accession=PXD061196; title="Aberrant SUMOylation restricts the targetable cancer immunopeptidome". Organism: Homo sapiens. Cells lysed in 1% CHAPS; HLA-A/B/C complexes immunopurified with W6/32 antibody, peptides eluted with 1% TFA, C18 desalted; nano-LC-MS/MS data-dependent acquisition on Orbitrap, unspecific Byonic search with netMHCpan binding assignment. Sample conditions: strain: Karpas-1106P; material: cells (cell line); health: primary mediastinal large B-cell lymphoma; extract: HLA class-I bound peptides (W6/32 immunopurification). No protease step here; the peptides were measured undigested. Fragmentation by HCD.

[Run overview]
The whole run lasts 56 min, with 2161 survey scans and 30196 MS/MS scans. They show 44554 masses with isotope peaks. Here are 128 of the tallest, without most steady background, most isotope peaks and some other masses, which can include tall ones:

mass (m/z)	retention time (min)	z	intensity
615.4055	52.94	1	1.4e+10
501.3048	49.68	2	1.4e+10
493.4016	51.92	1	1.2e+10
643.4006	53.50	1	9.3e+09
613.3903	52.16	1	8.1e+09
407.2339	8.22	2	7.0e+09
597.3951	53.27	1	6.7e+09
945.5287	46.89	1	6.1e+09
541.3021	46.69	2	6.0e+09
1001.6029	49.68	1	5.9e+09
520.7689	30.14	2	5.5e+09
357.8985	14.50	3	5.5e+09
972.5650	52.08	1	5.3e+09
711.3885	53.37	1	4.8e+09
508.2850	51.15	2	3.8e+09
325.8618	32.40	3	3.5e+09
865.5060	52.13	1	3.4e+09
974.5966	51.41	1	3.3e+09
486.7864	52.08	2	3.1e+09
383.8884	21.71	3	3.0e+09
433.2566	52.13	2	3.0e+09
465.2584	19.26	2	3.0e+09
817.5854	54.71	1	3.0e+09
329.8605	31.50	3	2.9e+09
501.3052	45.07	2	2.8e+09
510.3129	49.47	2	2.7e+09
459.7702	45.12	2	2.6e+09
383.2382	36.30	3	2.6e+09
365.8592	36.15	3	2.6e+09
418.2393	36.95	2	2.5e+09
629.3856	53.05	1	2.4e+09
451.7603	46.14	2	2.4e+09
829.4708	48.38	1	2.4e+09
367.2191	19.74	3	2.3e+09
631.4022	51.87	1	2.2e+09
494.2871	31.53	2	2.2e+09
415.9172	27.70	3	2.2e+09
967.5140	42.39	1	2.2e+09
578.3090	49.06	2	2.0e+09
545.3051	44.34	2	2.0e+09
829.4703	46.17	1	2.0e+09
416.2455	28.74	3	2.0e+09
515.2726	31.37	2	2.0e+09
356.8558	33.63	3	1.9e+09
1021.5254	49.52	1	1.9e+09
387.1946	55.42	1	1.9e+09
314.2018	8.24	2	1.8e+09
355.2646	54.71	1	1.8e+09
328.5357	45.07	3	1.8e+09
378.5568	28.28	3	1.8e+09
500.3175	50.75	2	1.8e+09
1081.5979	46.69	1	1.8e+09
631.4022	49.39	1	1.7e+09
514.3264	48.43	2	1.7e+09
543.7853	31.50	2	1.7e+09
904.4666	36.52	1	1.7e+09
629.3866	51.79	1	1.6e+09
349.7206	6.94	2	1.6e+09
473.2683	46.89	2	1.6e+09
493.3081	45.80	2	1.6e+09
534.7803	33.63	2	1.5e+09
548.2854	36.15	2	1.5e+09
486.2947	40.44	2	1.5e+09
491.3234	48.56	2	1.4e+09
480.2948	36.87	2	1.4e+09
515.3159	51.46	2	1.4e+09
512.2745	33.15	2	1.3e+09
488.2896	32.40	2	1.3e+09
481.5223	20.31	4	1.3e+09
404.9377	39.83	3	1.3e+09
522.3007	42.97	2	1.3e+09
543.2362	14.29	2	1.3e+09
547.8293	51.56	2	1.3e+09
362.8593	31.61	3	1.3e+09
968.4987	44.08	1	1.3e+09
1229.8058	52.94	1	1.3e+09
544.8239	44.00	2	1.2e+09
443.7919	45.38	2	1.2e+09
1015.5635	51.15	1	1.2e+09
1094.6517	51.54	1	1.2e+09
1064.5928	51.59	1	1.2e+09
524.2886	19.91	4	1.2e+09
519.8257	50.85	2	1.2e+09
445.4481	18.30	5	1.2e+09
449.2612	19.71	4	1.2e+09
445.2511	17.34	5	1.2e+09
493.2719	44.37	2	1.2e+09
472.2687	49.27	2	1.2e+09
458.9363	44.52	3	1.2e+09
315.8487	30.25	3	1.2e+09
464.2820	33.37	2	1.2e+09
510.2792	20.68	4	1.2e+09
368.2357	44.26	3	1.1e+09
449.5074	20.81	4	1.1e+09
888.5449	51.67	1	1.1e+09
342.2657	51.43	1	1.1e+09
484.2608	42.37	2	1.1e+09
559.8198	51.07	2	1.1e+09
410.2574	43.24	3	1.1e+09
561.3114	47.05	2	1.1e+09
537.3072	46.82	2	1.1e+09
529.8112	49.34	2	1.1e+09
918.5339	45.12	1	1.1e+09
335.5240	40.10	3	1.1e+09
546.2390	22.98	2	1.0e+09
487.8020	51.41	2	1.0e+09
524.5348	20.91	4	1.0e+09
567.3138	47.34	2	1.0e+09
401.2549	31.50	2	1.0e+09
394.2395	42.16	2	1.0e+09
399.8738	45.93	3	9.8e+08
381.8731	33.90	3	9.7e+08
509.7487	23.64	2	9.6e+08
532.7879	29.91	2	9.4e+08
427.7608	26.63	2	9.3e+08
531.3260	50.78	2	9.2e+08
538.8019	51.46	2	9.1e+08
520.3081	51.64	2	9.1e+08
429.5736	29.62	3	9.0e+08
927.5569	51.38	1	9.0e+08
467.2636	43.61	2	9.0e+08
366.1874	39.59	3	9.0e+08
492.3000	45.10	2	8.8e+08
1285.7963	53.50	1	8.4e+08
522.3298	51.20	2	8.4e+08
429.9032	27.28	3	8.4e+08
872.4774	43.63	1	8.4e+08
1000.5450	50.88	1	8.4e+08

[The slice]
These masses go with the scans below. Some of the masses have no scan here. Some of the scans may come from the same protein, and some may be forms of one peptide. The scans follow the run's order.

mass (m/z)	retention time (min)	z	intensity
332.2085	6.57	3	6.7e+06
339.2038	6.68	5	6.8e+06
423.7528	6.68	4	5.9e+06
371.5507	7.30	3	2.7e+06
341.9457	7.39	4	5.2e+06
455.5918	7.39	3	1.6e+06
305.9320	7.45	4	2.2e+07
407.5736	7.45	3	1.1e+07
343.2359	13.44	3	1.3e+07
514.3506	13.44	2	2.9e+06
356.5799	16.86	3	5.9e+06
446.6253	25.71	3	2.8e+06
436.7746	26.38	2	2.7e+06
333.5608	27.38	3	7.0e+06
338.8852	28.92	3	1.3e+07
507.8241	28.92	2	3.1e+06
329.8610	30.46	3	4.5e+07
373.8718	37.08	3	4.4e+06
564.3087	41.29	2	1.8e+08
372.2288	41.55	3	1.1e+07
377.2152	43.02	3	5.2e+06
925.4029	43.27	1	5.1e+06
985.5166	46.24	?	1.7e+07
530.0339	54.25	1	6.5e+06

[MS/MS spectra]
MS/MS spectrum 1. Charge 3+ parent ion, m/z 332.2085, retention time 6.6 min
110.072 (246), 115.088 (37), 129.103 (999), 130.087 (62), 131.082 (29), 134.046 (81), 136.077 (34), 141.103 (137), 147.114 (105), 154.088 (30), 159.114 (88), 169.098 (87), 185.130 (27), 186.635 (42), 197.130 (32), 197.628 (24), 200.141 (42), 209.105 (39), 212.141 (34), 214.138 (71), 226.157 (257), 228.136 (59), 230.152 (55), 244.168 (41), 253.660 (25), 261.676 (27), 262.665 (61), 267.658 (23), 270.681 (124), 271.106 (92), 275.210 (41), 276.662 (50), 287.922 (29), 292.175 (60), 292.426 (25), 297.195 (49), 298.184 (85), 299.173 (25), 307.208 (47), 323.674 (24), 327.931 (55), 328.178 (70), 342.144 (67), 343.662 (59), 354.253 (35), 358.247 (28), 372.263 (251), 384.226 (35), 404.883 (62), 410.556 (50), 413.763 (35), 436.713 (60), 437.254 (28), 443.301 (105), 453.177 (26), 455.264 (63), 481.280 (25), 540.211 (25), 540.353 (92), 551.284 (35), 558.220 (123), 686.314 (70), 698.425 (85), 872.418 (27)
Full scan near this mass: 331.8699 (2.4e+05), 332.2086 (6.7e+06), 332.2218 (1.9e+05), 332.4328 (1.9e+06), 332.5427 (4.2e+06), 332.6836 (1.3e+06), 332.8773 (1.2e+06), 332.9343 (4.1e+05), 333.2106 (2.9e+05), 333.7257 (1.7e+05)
Peak labels: 147.114 [y1+], 275.210 [y2+], 372.263 [y3+], 186.635 [y3++], 443.301 [y4+], 540.353 [y5+], 270.681 [y5++], 698.425 [y7+], 413.763 [y8++], 169.098 [b2+], 297.195 [b3+], 384.226 [b4+], 455.264 [b5+], 228.136 [b5++], 276.662 [b6++], 129.103 [y1-H2O+], 130.087 [y1-NH3+], 354.253 [y3-H2O+], 437.254 [b5-H2O+], 267.658 [b6-H2O++], 141.103 [a2+]
Leading candidate: PAKSAPAPKK, 99%

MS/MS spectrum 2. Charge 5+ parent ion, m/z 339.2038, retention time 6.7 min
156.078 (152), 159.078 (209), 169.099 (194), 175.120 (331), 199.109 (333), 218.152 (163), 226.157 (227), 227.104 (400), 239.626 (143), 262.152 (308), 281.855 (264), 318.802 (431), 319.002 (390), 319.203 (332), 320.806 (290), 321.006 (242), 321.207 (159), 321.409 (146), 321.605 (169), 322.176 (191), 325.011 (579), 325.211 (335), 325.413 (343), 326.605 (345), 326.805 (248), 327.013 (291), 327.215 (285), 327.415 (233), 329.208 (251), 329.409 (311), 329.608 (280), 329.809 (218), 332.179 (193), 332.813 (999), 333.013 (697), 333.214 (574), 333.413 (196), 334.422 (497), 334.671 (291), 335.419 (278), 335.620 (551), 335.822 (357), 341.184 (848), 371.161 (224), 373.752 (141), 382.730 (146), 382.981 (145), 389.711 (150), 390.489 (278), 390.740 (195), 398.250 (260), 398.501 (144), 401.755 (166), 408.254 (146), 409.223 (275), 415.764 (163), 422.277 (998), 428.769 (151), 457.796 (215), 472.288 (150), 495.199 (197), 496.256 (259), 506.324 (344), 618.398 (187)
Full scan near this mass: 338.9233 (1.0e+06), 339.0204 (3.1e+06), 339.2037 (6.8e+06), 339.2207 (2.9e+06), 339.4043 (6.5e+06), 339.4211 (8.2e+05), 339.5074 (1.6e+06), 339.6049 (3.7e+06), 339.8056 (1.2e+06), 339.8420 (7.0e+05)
Peak labels: 218.152 [y2+], 618.398 [y6+], 373.752 [y7++], 422.277 [y8++], 281.855 [y8+++], 457.796 [y9++], 506.324 [y10++], 227.104 [b2+], 262.152 [b5++], 341.184 [b7++], 389.711 [b8++], 472.288 [y5-H2O+], 332.179 [b7-H2O++], 199.109 [a2+]
Leading candidate: PEPAKSAPAPKKGSKKA, 99%

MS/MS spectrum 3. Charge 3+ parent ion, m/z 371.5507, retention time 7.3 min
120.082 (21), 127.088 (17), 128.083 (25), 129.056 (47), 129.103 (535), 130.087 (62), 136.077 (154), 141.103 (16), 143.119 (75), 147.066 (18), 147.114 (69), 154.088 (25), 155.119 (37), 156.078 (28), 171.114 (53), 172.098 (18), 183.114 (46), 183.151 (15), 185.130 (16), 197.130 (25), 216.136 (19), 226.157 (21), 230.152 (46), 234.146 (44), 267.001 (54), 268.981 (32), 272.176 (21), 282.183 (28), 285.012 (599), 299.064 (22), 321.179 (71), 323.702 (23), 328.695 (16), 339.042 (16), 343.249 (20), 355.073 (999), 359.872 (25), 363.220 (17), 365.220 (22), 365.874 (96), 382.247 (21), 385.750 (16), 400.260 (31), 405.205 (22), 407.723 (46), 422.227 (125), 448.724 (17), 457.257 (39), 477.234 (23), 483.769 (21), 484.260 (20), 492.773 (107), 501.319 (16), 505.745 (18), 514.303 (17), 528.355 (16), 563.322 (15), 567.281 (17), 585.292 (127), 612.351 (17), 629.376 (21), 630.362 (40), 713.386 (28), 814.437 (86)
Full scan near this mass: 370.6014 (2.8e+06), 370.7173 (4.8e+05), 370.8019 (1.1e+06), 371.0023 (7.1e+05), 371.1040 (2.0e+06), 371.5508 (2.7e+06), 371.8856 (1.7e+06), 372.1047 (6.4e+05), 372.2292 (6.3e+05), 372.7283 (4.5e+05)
Peak labels: 147.114 [y1+], 234.146 [y2+], 321.179 [y3+], 422.227 [y4+], 585.292 [y5+], 713.386 [y6+], 814.437 [y7+], 407.723 [y7++], 457.257 [y8++], 492.773 [y9++], 400.260 [b4+], 528.355 [b5+], 483.769 [b9++], 129.103 [y1-H2O+], 130.087 [y1-NH3+], 216.136 [y2-H2O+], 405.205 [y4-NH3+], 567.281 [y5-H2O+], 484.260 [y9-NH3++], 183.114 [b2-NH3+], 282.183 [b3-NH3+], 141.103 [b3-H2O++], 382.247 [b4-H2O+], 365.874 [precursor-NH3+++], 136.077 [Imm-Y]
Leading candidate: KAVTKYTSSK, 99%

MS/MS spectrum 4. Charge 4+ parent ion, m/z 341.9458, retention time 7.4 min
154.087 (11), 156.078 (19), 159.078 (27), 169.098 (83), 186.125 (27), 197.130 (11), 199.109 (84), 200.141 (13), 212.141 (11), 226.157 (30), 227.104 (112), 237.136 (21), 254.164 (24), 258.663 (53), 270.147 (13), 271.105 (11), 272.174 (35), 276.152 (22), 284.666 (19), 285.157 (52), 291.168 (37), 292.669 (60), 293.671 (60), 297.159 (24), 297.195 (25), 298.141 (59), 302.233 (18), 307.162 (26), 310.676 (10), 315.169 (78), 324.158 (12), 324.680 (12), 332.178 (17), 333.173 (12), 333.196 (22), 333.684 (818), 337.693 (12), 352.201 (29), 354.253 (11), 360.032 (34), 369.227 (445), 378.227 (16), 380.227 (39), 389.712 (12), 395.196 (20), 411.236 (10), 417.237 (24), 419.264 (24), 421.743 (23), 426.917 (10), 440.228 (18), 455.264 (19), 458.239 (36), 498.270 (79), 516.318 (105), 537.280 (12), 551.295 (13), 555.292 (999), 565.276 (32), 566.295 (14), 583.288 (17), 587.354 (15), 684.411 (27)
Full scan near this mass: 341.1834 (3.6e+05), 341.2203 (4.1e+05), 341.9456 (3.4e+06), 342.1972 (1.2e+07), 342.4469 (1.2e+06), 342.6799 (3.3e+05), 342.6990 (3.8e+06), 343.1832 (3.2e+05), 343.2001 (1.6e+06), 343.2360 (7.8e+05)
Relative to scan 2, this peptide measures about 327.23 Da lighter. Recurring here: that scan's b2+ and b8++. Shifted by that mass, divided by the ion's charge: that scan's y6+ to 291.168 (y3+ here), y8++ to 258.663 (y5++ here).
Peak labels: 291.168 [y3+], 419.264 [y4+], 516.318 [y5+], 258.663 [y5++], 587.354 [y6+], 684.411 [y7+], 378.227 [y8++], 421.743 [y9++], 380.227 [y12+++], 227.104 [b2+], 324.158 [b3+], 395.196 [b4+], 389.712 [b8++], 332.178 [b7-H2O++], 199.109 [a2+], 337.693 [precursor-NH3++++]
Leading candidate: PEPAKSAPAPKKGS, 90%

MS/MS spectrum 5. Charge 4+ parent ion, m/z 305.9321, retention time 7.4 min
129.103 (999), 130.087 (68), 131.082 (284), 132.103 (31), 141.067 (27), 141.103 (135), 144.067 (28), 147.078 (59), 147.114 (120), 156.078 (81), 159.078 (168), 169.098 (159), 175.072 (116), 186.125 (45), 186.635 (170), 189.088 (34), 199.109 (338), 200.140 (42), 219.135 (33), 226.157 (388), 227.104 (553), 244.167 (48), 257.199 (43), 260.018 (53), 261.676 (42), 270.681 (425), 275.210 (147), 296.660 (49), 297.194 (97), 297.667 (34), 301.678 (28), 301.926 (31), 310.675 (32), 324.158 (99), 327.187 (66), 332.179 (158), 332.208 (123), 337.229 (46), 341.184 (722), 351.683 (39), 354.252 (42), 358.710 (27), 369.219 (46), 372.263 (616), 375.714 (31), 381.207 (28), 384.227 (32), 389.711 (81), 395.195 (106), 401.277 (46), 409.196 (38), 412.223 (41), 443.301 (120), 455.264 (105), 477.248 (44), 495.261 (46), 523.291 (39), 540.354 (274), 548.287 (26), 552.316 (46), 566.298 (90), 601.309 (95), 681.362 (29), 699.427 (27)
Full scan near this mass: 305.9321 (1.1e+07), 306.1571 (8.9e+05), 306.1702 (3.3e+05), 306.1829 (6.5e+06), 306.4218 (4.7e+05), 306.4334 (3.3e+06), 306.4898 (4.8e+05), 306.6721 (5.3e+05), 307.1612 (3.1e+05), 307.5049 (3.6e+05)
Against scan 4, the neutral mass is about 144.05 Da lighter. The peaks in common include that scan's b2+, b3+, b4+ and b8++. Moved by the same mass, divided by the ion's charge: that scan's y3+ to 147.114 (y1+ here), y4+ to 275.210 (y2+ here), y5+ to 372.263 (y3+ here), y5++ to 186.635 (y3++ here), y6+ to 443.301 (y4+ here).
Peak labels: 147.114 [y1+], 275.210 [y2+], 372.263 [y3+], 186.635 [y3++], 443.301 [y4+], 540.354 [y5+], 270.681 [y5++], 332.208 [y10+++], 227.104 [b2+], 324.158 [b3+], 395.195 [b4+], 523.291 [b5+], 681.362 [b7+], 341.184 [b7++], 389.711 [b8++], 129.103 [y1-H2O+], 130.087 [y1-NH3+], 257.199 [y2-H2O+], 354.252 [y3-H2O+], 296.660 [b6-H2O++], 332.179 [b7-H2O++], 199.109 [a2+], 301.678 [precursor-NH3++++], 131.082 [SA-CO internal], 141.067 [SA-H2O internal], 141.103 [PA-CO internal], 159.078 [SA internal], 169.098 [PA internal], 200.140 [AK internal], 226.157 [PK internal], 297.194 [PAK internal], 384.227 [PAKS internal], 455.264 [PAKSA internal], 552.316 [PAKSAP internal], 301.926 [precursor-NH3++++ M+1]
Leading candidate: PEPAKSAPAPKK, 99%

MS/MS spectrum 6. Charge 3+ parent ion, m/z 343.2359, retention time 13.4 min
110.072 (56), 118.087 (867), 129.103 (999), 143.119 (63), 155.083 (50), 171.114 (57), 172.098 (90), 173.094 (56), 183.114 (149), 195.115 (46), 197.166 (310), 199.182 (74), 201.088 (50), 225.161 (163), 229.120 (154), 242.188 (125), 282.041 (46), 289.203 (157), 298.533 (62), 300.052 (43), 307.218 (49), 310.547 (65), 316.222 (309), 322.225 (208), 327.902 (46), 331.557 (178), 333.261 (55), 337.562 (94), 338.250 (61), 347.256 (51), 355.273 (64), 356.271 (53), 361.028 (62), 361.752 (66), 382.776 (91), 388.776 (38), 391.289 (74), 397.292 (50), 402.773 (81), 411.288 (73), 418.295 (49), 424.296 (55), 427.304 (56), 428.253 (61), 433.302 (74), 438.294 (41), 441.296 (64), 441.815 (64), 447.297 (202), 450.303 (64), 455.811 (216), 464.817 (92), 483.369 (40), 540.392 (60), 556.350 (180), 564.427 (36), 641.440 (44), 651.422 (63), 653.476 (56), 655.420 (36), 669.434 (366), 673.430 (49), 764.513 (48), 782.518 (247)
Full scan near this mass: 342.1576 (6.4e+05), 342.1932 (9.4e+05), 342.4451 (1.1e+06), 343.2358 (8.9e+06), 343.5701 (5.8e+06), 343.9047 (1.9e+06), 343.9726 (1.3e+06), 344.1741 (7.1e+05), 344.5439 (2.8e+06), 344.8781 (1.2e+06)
Peak labels: 118.087 [y1+], 673.430 [y6+], 450.303 [y8++], 242.188 [b2+], 355.273 [b3+], 483.369 [b4+], 391.289 [b7++], 455.811 [b8++], 229.120 [y2-H2O+], 655.420 [y6-H2O+], 441.296 [y8-H2O++], 225.161 [b2-NH3+], 338.250 [b3-NH3+], 347.256 [b6-NH3++], 382.776 [b7-NH3++], 447.297 [b8-NH3++], 337.562 [precursor-NH3+++], 356.271 [KKV internal], 427.304 [KKVA internal], 428.253 [KVAE internal]
Leading candidate: KIIKKVAEV, 98%

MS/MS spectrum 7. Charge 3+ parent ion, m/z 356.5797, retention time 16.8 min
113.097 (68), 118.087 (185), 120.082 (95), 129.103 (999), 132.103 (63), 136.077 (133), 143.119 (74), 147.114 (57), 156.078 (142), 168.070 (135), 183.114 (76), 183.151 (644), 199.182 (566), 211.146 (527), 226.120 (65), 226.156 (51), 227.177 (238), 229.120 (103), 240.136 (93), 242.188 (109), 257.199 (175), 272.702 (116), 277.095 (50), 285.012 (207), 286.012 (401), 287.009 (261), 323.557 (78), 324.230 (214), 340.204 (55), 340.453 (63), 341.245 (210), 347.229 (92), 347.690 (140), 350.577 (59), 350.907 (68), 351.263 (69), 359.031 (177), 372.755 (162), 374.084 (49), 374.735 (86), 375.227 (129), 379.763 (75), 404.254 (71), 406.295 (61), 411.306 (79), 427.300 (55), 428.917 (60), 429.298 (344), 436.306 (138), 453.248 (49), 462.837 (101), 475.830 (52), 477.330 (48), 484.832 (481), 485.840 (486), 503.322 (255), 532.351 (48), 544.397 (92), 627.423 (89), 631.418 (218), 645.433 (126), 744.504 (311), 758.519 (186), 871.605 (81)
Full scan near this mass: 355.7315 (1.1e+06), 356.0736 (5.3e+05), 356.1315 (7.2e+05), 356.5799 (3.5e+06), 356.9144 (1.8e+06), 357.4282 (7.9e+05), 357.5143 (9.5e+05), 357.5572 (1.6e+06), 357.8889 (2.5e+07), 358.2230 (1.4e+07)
Peak labels: 118.087 [y1+], 375.227 [y3+], 503.322 [y4+], 631.418 [y5+], 744.504 [y6+], 372.755 [y6++], 429.298 [y7++], 485.840 [y8++], 211.146 [b2+], 324.230 [b3+], 411.306 [b7++], 475.830 [b8++], 229.120 [y2-H2O+], 477.330 [y8-NH3++], 183.151 [a2+], 350.577 [precursor-H2O+++], 350.907 [precursor-NH3+++]
Leading candidate: PLILKKKEV, 99%

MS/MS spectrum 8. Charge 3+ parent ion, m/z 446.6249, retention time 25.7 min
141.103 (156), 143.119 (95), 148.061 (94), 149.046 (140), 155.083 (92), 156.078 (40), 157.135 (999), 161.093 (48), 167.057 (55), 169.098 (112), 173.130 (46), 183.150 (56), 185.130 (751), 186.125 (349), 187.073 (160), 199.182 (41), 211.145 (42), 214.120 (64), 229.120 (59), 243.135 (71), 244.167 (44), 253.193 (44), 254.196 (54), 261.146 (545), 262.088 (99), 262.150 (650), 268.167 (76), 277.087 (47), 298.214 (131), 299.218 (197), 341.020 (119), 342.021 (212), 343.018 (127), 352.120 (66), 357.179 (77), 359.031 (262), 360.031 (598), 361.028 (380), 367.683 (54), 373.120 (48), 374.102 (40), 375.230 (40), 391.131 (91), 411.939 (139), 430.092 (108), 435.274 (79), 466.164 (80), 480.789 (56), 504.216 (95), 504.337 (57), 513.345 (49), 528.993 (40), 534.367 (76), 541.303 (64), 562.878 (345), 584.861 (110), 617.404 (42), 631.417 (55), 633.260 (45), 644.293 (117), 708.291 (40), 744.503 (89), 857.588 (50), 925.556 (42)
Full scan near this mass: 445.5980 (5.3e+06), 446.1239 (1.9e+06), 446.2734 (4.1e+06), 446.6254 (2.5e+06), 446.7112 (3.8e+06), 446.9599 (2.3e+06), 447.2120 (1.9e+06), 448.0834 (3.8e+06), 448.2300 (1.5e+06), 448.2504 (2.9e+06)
Compared with scan 7, the neutral mass is about 270.14 Da heavier. Shared peaks include that scan's y3+, y5+ and y6+.
Peak labels: 375.230 [y3+], 631.417 [y5+], 744.503 [y6+], 857.588 [y7+], 534.367 [y9++], 562.878 [y10++], 214.120 [b2+], 229.120 [y2-H2O+], 186.125 [a2+]
Leading candidate: NVGPLILKKKEV, 90%

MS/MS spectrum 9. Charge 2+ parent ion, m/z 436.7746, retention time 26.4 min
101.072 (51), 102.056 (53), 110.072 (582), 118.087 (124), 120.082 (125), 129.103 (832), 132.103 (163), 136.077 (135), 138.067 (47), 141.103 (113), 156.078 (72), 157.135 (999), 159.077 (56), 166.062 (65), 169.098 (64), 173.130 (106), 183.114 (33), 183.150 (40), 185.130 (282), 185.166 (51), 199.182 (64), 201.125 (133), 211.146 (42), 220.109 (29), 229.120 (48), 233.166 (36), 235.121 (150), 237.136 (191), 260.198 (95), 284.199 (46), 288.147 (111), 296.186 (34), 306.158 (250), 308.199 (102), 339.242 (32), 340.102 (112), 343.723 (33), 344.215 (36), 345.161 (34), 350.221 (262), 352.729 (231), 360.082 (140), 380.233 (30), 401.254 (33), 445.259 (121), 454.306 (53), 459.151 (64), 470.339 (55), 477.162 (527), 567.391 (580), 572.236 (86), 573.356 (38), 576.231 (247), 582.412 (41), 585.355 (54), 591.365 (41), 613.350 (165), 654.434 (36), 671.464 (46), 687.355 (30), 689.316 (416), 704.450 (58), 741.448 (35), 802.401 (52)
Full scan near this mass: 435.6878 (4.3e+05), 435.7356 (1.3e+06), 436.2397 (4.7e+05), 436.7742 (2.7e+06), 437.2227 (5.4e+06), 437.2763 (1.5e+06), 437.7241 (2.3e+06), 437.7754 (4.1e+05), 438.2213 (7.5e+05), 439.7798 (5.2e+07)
Peak labels: 132.103 [y1+], 260.198 [y2+], 470.339 [y4+], 567.391 [y5+], 284.199 [y5++], 704.450 [y6+], 352.729 [y6++], 401.254 [y7++], 169.098 [b2+], 306.158 [b3+], 613.350 [b6+], 741.448 [b7+], 344.215 [y6-NH3++], 288.147 [b3-H2O+], 141.103 [a2+], 585.355 [a6+], 308.199 [PPL internal], 339.242 [PLK internal], 445.259 [HPPL internal], 110.072 [Imm-H]
Leading candidate: APHPPLKI, 99%

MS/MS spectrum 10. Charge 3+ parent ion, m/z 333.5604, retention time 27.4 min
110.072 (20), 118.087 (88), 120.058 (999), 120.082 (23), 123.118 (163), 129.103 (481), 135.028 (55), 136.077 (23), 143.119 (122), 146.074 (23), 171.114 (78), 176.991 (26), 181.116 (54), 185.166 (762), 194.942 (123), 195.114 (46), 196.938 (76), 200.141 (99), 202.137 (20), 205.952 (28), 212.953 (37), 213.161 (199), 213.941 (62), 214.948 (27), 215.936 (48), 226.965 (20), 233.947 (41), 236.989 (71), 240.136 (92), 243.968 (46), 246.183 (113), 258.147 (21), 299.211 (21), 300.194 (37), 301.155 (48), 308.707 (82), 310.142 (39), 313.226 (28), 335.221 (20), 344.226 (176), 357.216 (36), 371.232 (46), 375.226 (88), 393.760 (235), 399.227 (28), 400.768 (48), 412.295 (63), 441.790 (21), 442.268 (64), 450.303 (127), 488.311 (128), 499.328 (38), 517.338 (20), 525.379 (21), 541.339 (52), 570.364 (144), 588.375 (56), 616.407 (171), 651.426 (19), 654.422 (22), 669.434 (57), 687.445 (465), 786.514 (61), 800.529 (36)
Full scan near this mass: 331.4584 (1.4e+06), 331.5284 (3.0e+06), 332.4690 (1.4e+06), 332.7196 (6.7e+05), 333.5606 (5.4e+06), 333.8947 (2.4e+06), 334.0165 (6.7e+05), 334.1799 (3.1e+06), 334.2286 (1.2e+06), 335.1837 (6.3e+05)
Peak labels: 118.087 [y1+], 246.183 [y2+], 375.226 [y3+], 488.311 [y4+], 616.407 [y5+], 308.707 [y5++], 687.445 [y6+], 344.226 [y6++], 786.514 [y7+], 393.760 [y7++], 450.303 [y8++], 213.161 [b2+], 357.216 [y3-H2O+], 300.194 [y5-NH3++], 669.434 [y6-H2O+], 335.221 [y6-H2O++], 441.790 [y8-NH3++], 185.166 [a2+], 143.119 [VA-CO internal], 171.114 [VA internal], 200.141 [AK internal], 240.136 [EK-H2O internal], 258.147 [EK internal], 299.211 [VAK internal], 313.226 [AKI internal], 371.232 [KIE internal], 412.295 [LVAK internal], 442.268 [AKIE internal], 499.328 [KIEK internal]
Leading candidate: VLVAKIEKV, 99%

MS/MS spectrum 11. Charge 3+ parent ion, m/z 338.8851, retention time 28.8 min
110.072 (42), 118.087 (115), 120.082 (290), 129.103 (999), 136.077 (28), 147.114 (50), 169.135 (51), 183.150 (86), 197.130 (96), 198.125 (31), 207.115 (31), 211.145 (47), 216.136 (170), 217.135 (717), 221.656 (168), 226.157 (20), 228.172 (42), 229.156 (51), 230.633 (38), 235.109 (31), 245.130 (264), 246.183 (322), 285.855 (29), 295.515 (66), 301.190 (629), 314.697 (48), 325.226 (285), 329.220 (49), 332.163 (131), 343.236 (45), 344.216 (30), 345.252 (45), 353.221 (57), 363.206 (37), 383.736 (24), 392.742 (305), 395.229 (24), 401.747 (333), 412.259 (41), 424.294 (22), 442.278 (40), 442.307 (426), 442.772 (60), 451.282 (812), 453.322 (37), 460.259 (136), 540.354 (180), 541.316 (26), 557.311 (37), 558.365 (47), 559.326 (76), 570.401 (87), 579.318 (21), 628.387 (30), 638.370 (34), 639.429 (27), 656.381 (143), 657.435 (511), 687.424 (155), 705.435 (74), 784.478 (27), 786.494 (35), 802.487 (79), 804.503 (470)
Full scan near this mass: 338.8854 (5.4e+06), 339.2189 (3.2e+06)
Peak labels: 118.087 [y1+], 246.183 [y2+], 345.252 [y3+], 442.307 [y4+], 221.656 [y4++], 570.401 [y5+], 657.435 [y6+], 329.220 [y6++], 804.503 [y7+], 451.282 [y8++], 301.190 [y8+++], 211.145 [b2+], 228.172 [y2-H2O+], 229.156 [y2-NH3+], 424.294 [y4-H2O+], 639.429 [y6-H2O+], 786.494 [y7-H2O+], 442.278 [y8-H2O++], 442.772 [y8-NH3++], 183.150 [a2+], 325.226 [KPV internal], 332.163 [PFS internal], 363.206 [FSK internal], 412.259 [SKPV internal], 453.322 [KPVK internal], 460.259 [PFSK internal], 557.311 [PFSKP internal], 656.381 [PFSKPV internal], 120.082 [Imm-F]
Leading candidate: IPFSKPVKV, 99%

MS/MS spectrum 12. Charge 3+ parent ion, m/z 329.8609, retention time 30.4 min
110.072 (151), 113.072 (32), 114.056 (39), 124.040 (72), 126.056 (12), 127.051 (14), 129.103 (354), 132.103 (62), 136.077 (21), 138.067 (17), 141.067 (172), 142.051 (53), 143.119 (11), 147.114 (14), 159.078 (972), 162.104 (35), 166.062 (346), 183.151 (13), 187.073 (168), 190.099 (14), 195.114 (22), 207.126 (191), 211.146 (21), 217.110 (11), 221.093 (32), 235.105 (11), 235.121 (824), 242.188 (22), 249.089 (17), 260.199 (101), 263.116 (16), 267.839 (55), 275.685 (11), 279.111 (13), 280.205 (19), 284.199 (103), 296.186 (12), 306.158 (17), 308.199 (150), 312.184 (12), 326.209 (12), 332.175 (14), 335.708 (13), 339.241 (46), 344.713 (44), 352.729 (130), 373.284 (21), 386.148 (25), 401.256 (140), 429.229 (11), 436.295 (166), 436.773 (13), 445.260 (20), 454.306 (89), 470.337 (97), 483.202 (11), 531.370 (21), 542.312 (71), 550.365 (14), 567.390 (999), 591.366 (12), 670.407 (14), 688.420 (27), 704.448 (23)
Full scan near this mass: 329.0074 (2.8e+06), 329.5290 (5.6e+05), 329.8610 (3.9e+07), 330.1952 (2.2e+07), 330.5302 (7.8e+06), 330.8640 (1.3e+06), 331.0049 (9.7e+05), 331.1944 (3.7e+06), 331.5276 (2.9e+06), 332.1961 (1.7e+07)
Against scan 9, the neutral mass is about 115.03 Da heavier. Recurring here: that scan's y1+, y2+, y4+, y5+, y5++, y6+, y6++ and y7++.
Peak labels: 132.103 [y1+], 260.199 [y2+], 373.284 [y3+], 470.337 [y4+], 567.390 [y5+], 284.199 [y5++], 704.448 [y6+], 352.729 [y6++], 401.256 [y7++], 267.839 [y7+++], 436.773 [y8++], 187.073 [b2+], 242.188 [y2-H2O+], 550.365 [y5-NH3+], 275.685 [y5-NH3++], 159.078 [a2+], 183.151 [PL-CO internal], 195.114 [PP internal], 207.126 [PH-CO internal], 211.146 [PL internal], 235.121 [PH internal], 306.158 [APH internal], 308.199 [PPL internal], 332.175 [PHP internal], 339.241 [PLK internal], 429.229 [PHPP internal], 436.295 [PPLK internal], 445.260 [HPPL internal], 542.312 [PHPPL internal], 670.407 [PHPPLK internal], 110.072 [Imm-H]
Leading candidate: DAPHPPLKI, 99%

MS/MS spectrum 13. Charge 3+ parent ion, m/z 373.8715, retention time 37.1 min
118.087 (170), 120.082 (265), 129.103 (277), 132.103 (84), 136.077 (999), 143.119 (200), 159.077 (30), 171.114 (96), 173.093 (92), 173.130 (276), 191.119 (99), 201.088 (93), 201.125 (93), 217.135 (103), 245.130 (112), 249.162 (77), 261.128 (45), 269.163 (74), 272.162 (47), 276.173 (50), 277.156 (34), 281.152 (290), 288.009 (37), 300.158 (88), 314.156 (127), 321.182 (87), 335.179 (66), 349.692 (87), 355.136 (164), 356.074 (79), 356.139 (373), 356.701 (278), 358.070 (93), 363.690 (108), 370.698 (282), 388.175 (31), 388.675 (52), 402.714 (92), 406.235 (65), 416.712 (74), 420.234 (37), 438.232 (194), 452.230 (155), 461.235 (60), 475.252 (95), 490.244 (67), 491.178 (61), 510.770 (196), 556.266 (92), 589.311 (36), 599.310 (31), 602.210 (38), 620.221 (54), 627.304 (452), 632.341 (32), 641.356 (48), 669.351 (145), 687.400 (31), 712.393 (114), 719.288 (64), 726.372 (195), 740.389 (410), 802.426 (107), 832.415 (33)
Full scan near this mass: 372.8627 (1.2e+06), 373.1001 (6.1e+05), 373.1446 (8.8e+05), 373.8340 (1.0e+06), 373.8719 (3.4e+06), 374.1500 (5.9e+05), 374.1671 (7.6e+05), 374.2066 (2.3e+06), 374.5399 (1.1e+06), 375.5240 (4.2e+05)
Peak labels: 118.087 [y1+], 281.152 [y2+], 687.400 [y5+], 802.426 [y6+], 475.252 [y7++], 510.770 [y8++], 171.114 [b2+], 589.311 [b5+], 726.372 [b6+], 363.690 [b6++], 420.234 [b7++], 143.119 [a2+], 490.244 [AFDR internal], 556.266 [FDRH internal], 120.082 [Imm-F], 136.077 [Imm-Y]
Leading candidate: VAFDRHLYV, 99%

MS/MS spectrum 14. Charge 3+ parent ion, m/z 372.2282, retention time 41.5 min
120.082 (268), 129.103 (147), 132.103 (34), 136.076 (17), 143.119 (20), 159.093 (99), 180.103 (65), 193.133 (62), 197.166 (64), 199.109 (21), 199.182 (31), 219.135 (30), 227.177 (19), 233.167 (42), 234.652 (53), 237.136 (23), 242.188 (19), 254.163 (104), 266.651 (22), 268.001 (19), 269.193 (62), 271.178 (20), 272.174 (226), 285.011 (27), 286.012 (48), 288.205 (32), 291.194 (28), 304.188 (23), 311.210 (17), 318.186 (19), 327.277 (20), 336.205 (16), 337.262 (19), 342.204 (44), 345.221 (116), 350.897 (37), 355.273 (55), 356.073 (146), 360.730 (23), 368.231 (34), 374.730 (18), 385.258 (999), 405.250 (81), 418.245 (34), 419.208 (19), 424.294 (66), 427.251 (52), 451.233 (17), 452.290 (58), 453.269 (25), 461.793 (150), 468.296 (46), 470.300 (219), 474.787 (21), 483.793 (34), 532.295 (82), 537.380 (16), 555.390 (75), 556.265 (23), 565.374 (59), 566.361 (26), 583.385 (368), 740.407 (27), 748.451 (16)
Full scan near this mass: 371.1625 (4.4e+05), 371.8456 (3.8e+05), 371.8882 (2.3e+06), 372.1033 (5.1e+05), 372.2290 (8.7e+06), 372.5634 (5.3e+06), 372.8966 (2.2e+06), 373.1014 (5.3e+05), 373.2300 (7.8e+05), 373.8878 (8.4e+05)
Peak labels: 132.103 [y1+], 288.205 [y2+], 385.258 [y3+], 193.133 [y3++], 532.295 [y4+], 266.651 [y4++], 242.188 [b2+], 355.273 [b3+], 470.300 [b4+], 583.385 [b5+], 271.178 [y2-NH3+], 368.231 [y3-NH3+], 468.296 [y4-CH4SO+], 234.652 [y4-CH4SO++], 337.262 [b3-H2O+], 452.290 [b4-H2O+], 453.269 [b4-NH3+], 565.374 [b5-H2O+], 566.361 [b5-NH3+], 327.277 [a3+], 555.390 [a5+], 350.897 [precursor-CH4SO+++], 199.182 [LL-CO internal], 227.177 [LL internal], 254.163 [PR internal], 342.204 [LLD internal]
Leading candidate: KLLDLM(ox)PRL, 99%

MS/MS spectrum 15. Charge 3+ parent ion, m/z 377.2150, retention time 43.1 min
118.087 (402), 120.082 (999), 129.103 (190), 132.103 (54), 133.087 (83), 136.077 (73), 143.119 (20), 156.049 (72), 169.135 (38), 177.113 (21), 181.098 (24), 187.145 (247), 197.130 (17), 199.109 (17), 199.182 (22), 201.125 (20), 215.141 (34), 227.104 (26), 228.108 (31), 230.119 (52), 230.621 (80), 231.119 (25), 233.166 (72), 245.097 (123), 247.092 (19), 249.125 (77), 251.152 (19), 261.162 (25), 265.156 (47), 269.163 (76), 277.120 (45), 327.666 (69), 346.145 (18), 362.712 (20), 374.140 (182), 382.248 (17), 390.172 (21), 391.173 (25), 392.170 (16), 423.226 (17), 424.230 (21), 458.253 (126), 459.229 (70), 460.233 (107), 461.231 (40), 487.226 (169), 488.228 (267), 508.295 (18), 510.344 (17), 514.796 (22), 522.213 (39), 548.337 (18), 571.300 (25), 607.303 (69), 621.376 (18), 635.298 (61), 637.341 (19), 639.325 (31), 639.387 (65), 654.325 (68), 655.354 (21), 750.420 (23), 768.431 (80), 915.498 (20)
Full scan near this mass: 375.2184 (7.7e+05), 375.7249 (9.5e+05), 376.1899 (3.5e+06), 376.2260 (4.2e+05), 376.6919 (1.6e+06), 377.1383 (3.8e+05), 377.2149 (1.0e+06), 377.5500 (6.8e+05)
Peak labels: 132.103 [y1+], 269.163 [y2+], 382.248 [y3+], 510.344 [y4+], 639.387 [y5+], 768.431 [y6+], 915.498 [y7+], 458.253 [y7++], 514.796 [y8++], 215.141 [b2+], 251.152 [y2-H2O+], 621.376 [y5-H2O+], 750.420 [y6-H2O+], 197.130 [b2-H2O+], 187.145 [a2+], 508.295 [EKIH internal], 120.082 [Imm-F]
Leading candidate: TLFEEKIHL, 99%

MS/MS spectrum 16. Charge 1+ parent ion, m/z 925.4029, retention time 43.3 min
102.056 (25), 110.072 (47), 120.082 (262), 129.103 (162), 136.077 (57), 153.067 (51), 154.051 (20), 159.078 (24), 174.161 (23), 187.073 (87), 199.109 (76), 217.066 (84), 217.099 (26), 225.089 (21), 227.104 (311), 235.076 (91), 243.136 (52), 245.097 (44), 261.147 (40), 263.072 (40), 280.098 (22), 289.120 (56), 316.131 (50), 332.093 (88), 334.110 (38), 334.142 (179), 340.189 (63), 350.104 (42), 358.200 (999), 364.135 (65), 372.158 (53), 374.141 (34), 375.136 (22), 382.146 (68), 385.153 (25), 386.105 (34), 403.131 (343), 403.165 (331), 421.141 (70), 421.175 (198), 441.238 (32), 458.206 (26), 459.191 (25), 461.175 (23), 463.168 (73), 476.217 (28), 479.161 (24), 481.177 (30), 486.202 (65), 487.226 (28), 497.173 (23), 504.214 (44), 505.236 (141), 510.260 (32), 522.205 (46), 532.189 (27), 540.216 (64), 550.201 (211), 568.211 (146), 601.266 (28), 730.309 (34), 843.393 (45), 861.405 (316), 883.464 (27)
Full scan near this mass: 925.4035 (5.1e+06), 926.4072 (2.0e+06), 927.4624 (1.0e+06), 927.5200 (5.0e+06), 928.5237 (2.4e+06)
Peak labels: 261.147 [y2+], 358.200 [y3+], 505.236 [y4+], 187.073 [b2+], 334.142 [b3+], 421.175 [b4+], 568.211 [b5+], 243.136 [y2-H2O+], 340.189 [y3-H2O+], 441.238 [y4-CH4SO+], 487.226 [y4-H2O+], 403.165 [b4-H2O+], 504.214 [b5-CH4SO+], 550.201 [b5-H2O+], 601.266 [b6-CH4SO+], 730.309 [b7-CH4SO+], 159.078 [a2+], 540.216 [a5+], 861.405 [precursor-CH4SO+], 199.109 [PE-CO internal], 217.066 [SM(ox)-H2O internal], 227.104 [PE internal], 235.076 [SM(ox) internal], 245.097 [M(ox)P internal], 364.135 [FSM(ox)-H2O internal], 374.141 [M(ox)PE internal], 382.146 [FSM(ox) internal], 461.175 [SM(ox)PE internal], 102.056 [Imm-E], 120.082 [Imm-F]
Leading candidate: DAFSM(ox)PEL, 98%

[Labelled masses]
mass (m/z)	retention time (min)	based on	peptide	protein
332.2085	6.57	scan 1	PAKSAPAPKK	H2BC4 (or a close relative)
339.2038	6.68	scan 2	PEPAKSAPAPKKGSKKA	H2BC4 (or a close relative)
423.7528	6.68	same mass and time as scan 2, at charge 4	PEPAKSAPAPKKGSKKA	H2BC4 (or a close relative)
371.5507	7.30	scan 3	KAVTKYTSSK	H2BC4 (or a close relative)
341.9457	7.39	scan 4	PEPAKSAPAPKKGS	H2BC4 (or a close relative)
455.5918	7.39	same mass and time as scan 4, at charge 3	PEPAKSAPAPKKGS	H2BC4 (or a close relative)
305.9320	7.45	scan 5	PEPAKSAPAPKK	H2BC4 (or a close relative)
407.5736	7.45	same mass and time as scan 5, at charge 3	PEPAKSAPAPKK	H2BC4 (or a close relative)
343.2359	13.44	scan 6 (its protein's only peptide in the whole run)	KIIKKVAEV	SAT2 (rests on one peptide)
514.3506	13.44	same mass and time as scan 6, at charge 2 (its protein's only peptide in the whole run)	KIIKKVAEV	SAT2 (rests on one peptide)
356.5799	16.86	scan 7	PLILKKKEV	CISD2
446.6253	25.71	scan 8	NVGPLILKKKEV	CISD2
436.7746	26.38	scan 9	APHPPLKI	OAZ1
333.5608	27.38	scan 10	VLVAKIEKV	DOCK10
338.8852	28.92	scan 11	IPFSKPVKV	INTS4
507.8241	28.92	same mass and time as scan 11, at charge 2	IPFSKPVKV	INTS4
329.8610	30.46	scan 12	DAPHPPLKI	OAZ1
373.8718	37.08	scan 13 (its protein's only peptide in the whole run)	VAFDRHLYV	LZTR1 (rests on one peptide)
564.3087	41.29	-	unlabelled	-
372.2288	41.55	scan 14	KLLDLM(ox)PRL	INTS4
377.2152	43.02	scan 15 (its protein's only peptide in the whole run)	TLFEEKIHL	GCLC (rests on one peptide)
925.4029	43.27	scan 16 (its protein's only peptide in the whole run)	DAFSM(ox)PEL	RASSF1 (rests on one peptide)
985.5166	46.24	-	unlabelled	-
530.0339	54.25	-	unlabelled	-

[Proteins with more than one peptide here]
- Scans 1, 2, 3, 4 and 5: 5 peptides of Histone H2B type 1-C/E/F/G/I (H2BC4, P62807). These scans cover residues 2-18 and 117-126 of its 126 residues. Each could also come from a close relative.
- Scans 7 and 8: 2 peptides of CDGSH iron-sulfur domain-containing protein 2 (CISD2, Q8N5K1). These scans cover residues 124-135 of its 135 residues.
- Scans 9 and 12: 2 peptides of Ornithine decarboxylase antizyme 1 (OAZ1, P54368). These scans cover residues 69-77 of its 228 residues.
- Scans 11 and 14: 2 peptides of Integrator complex subunit 4 (INTS4, Q96HW7). These scans cover residues 779-787 and 946-954 of its 963 residues.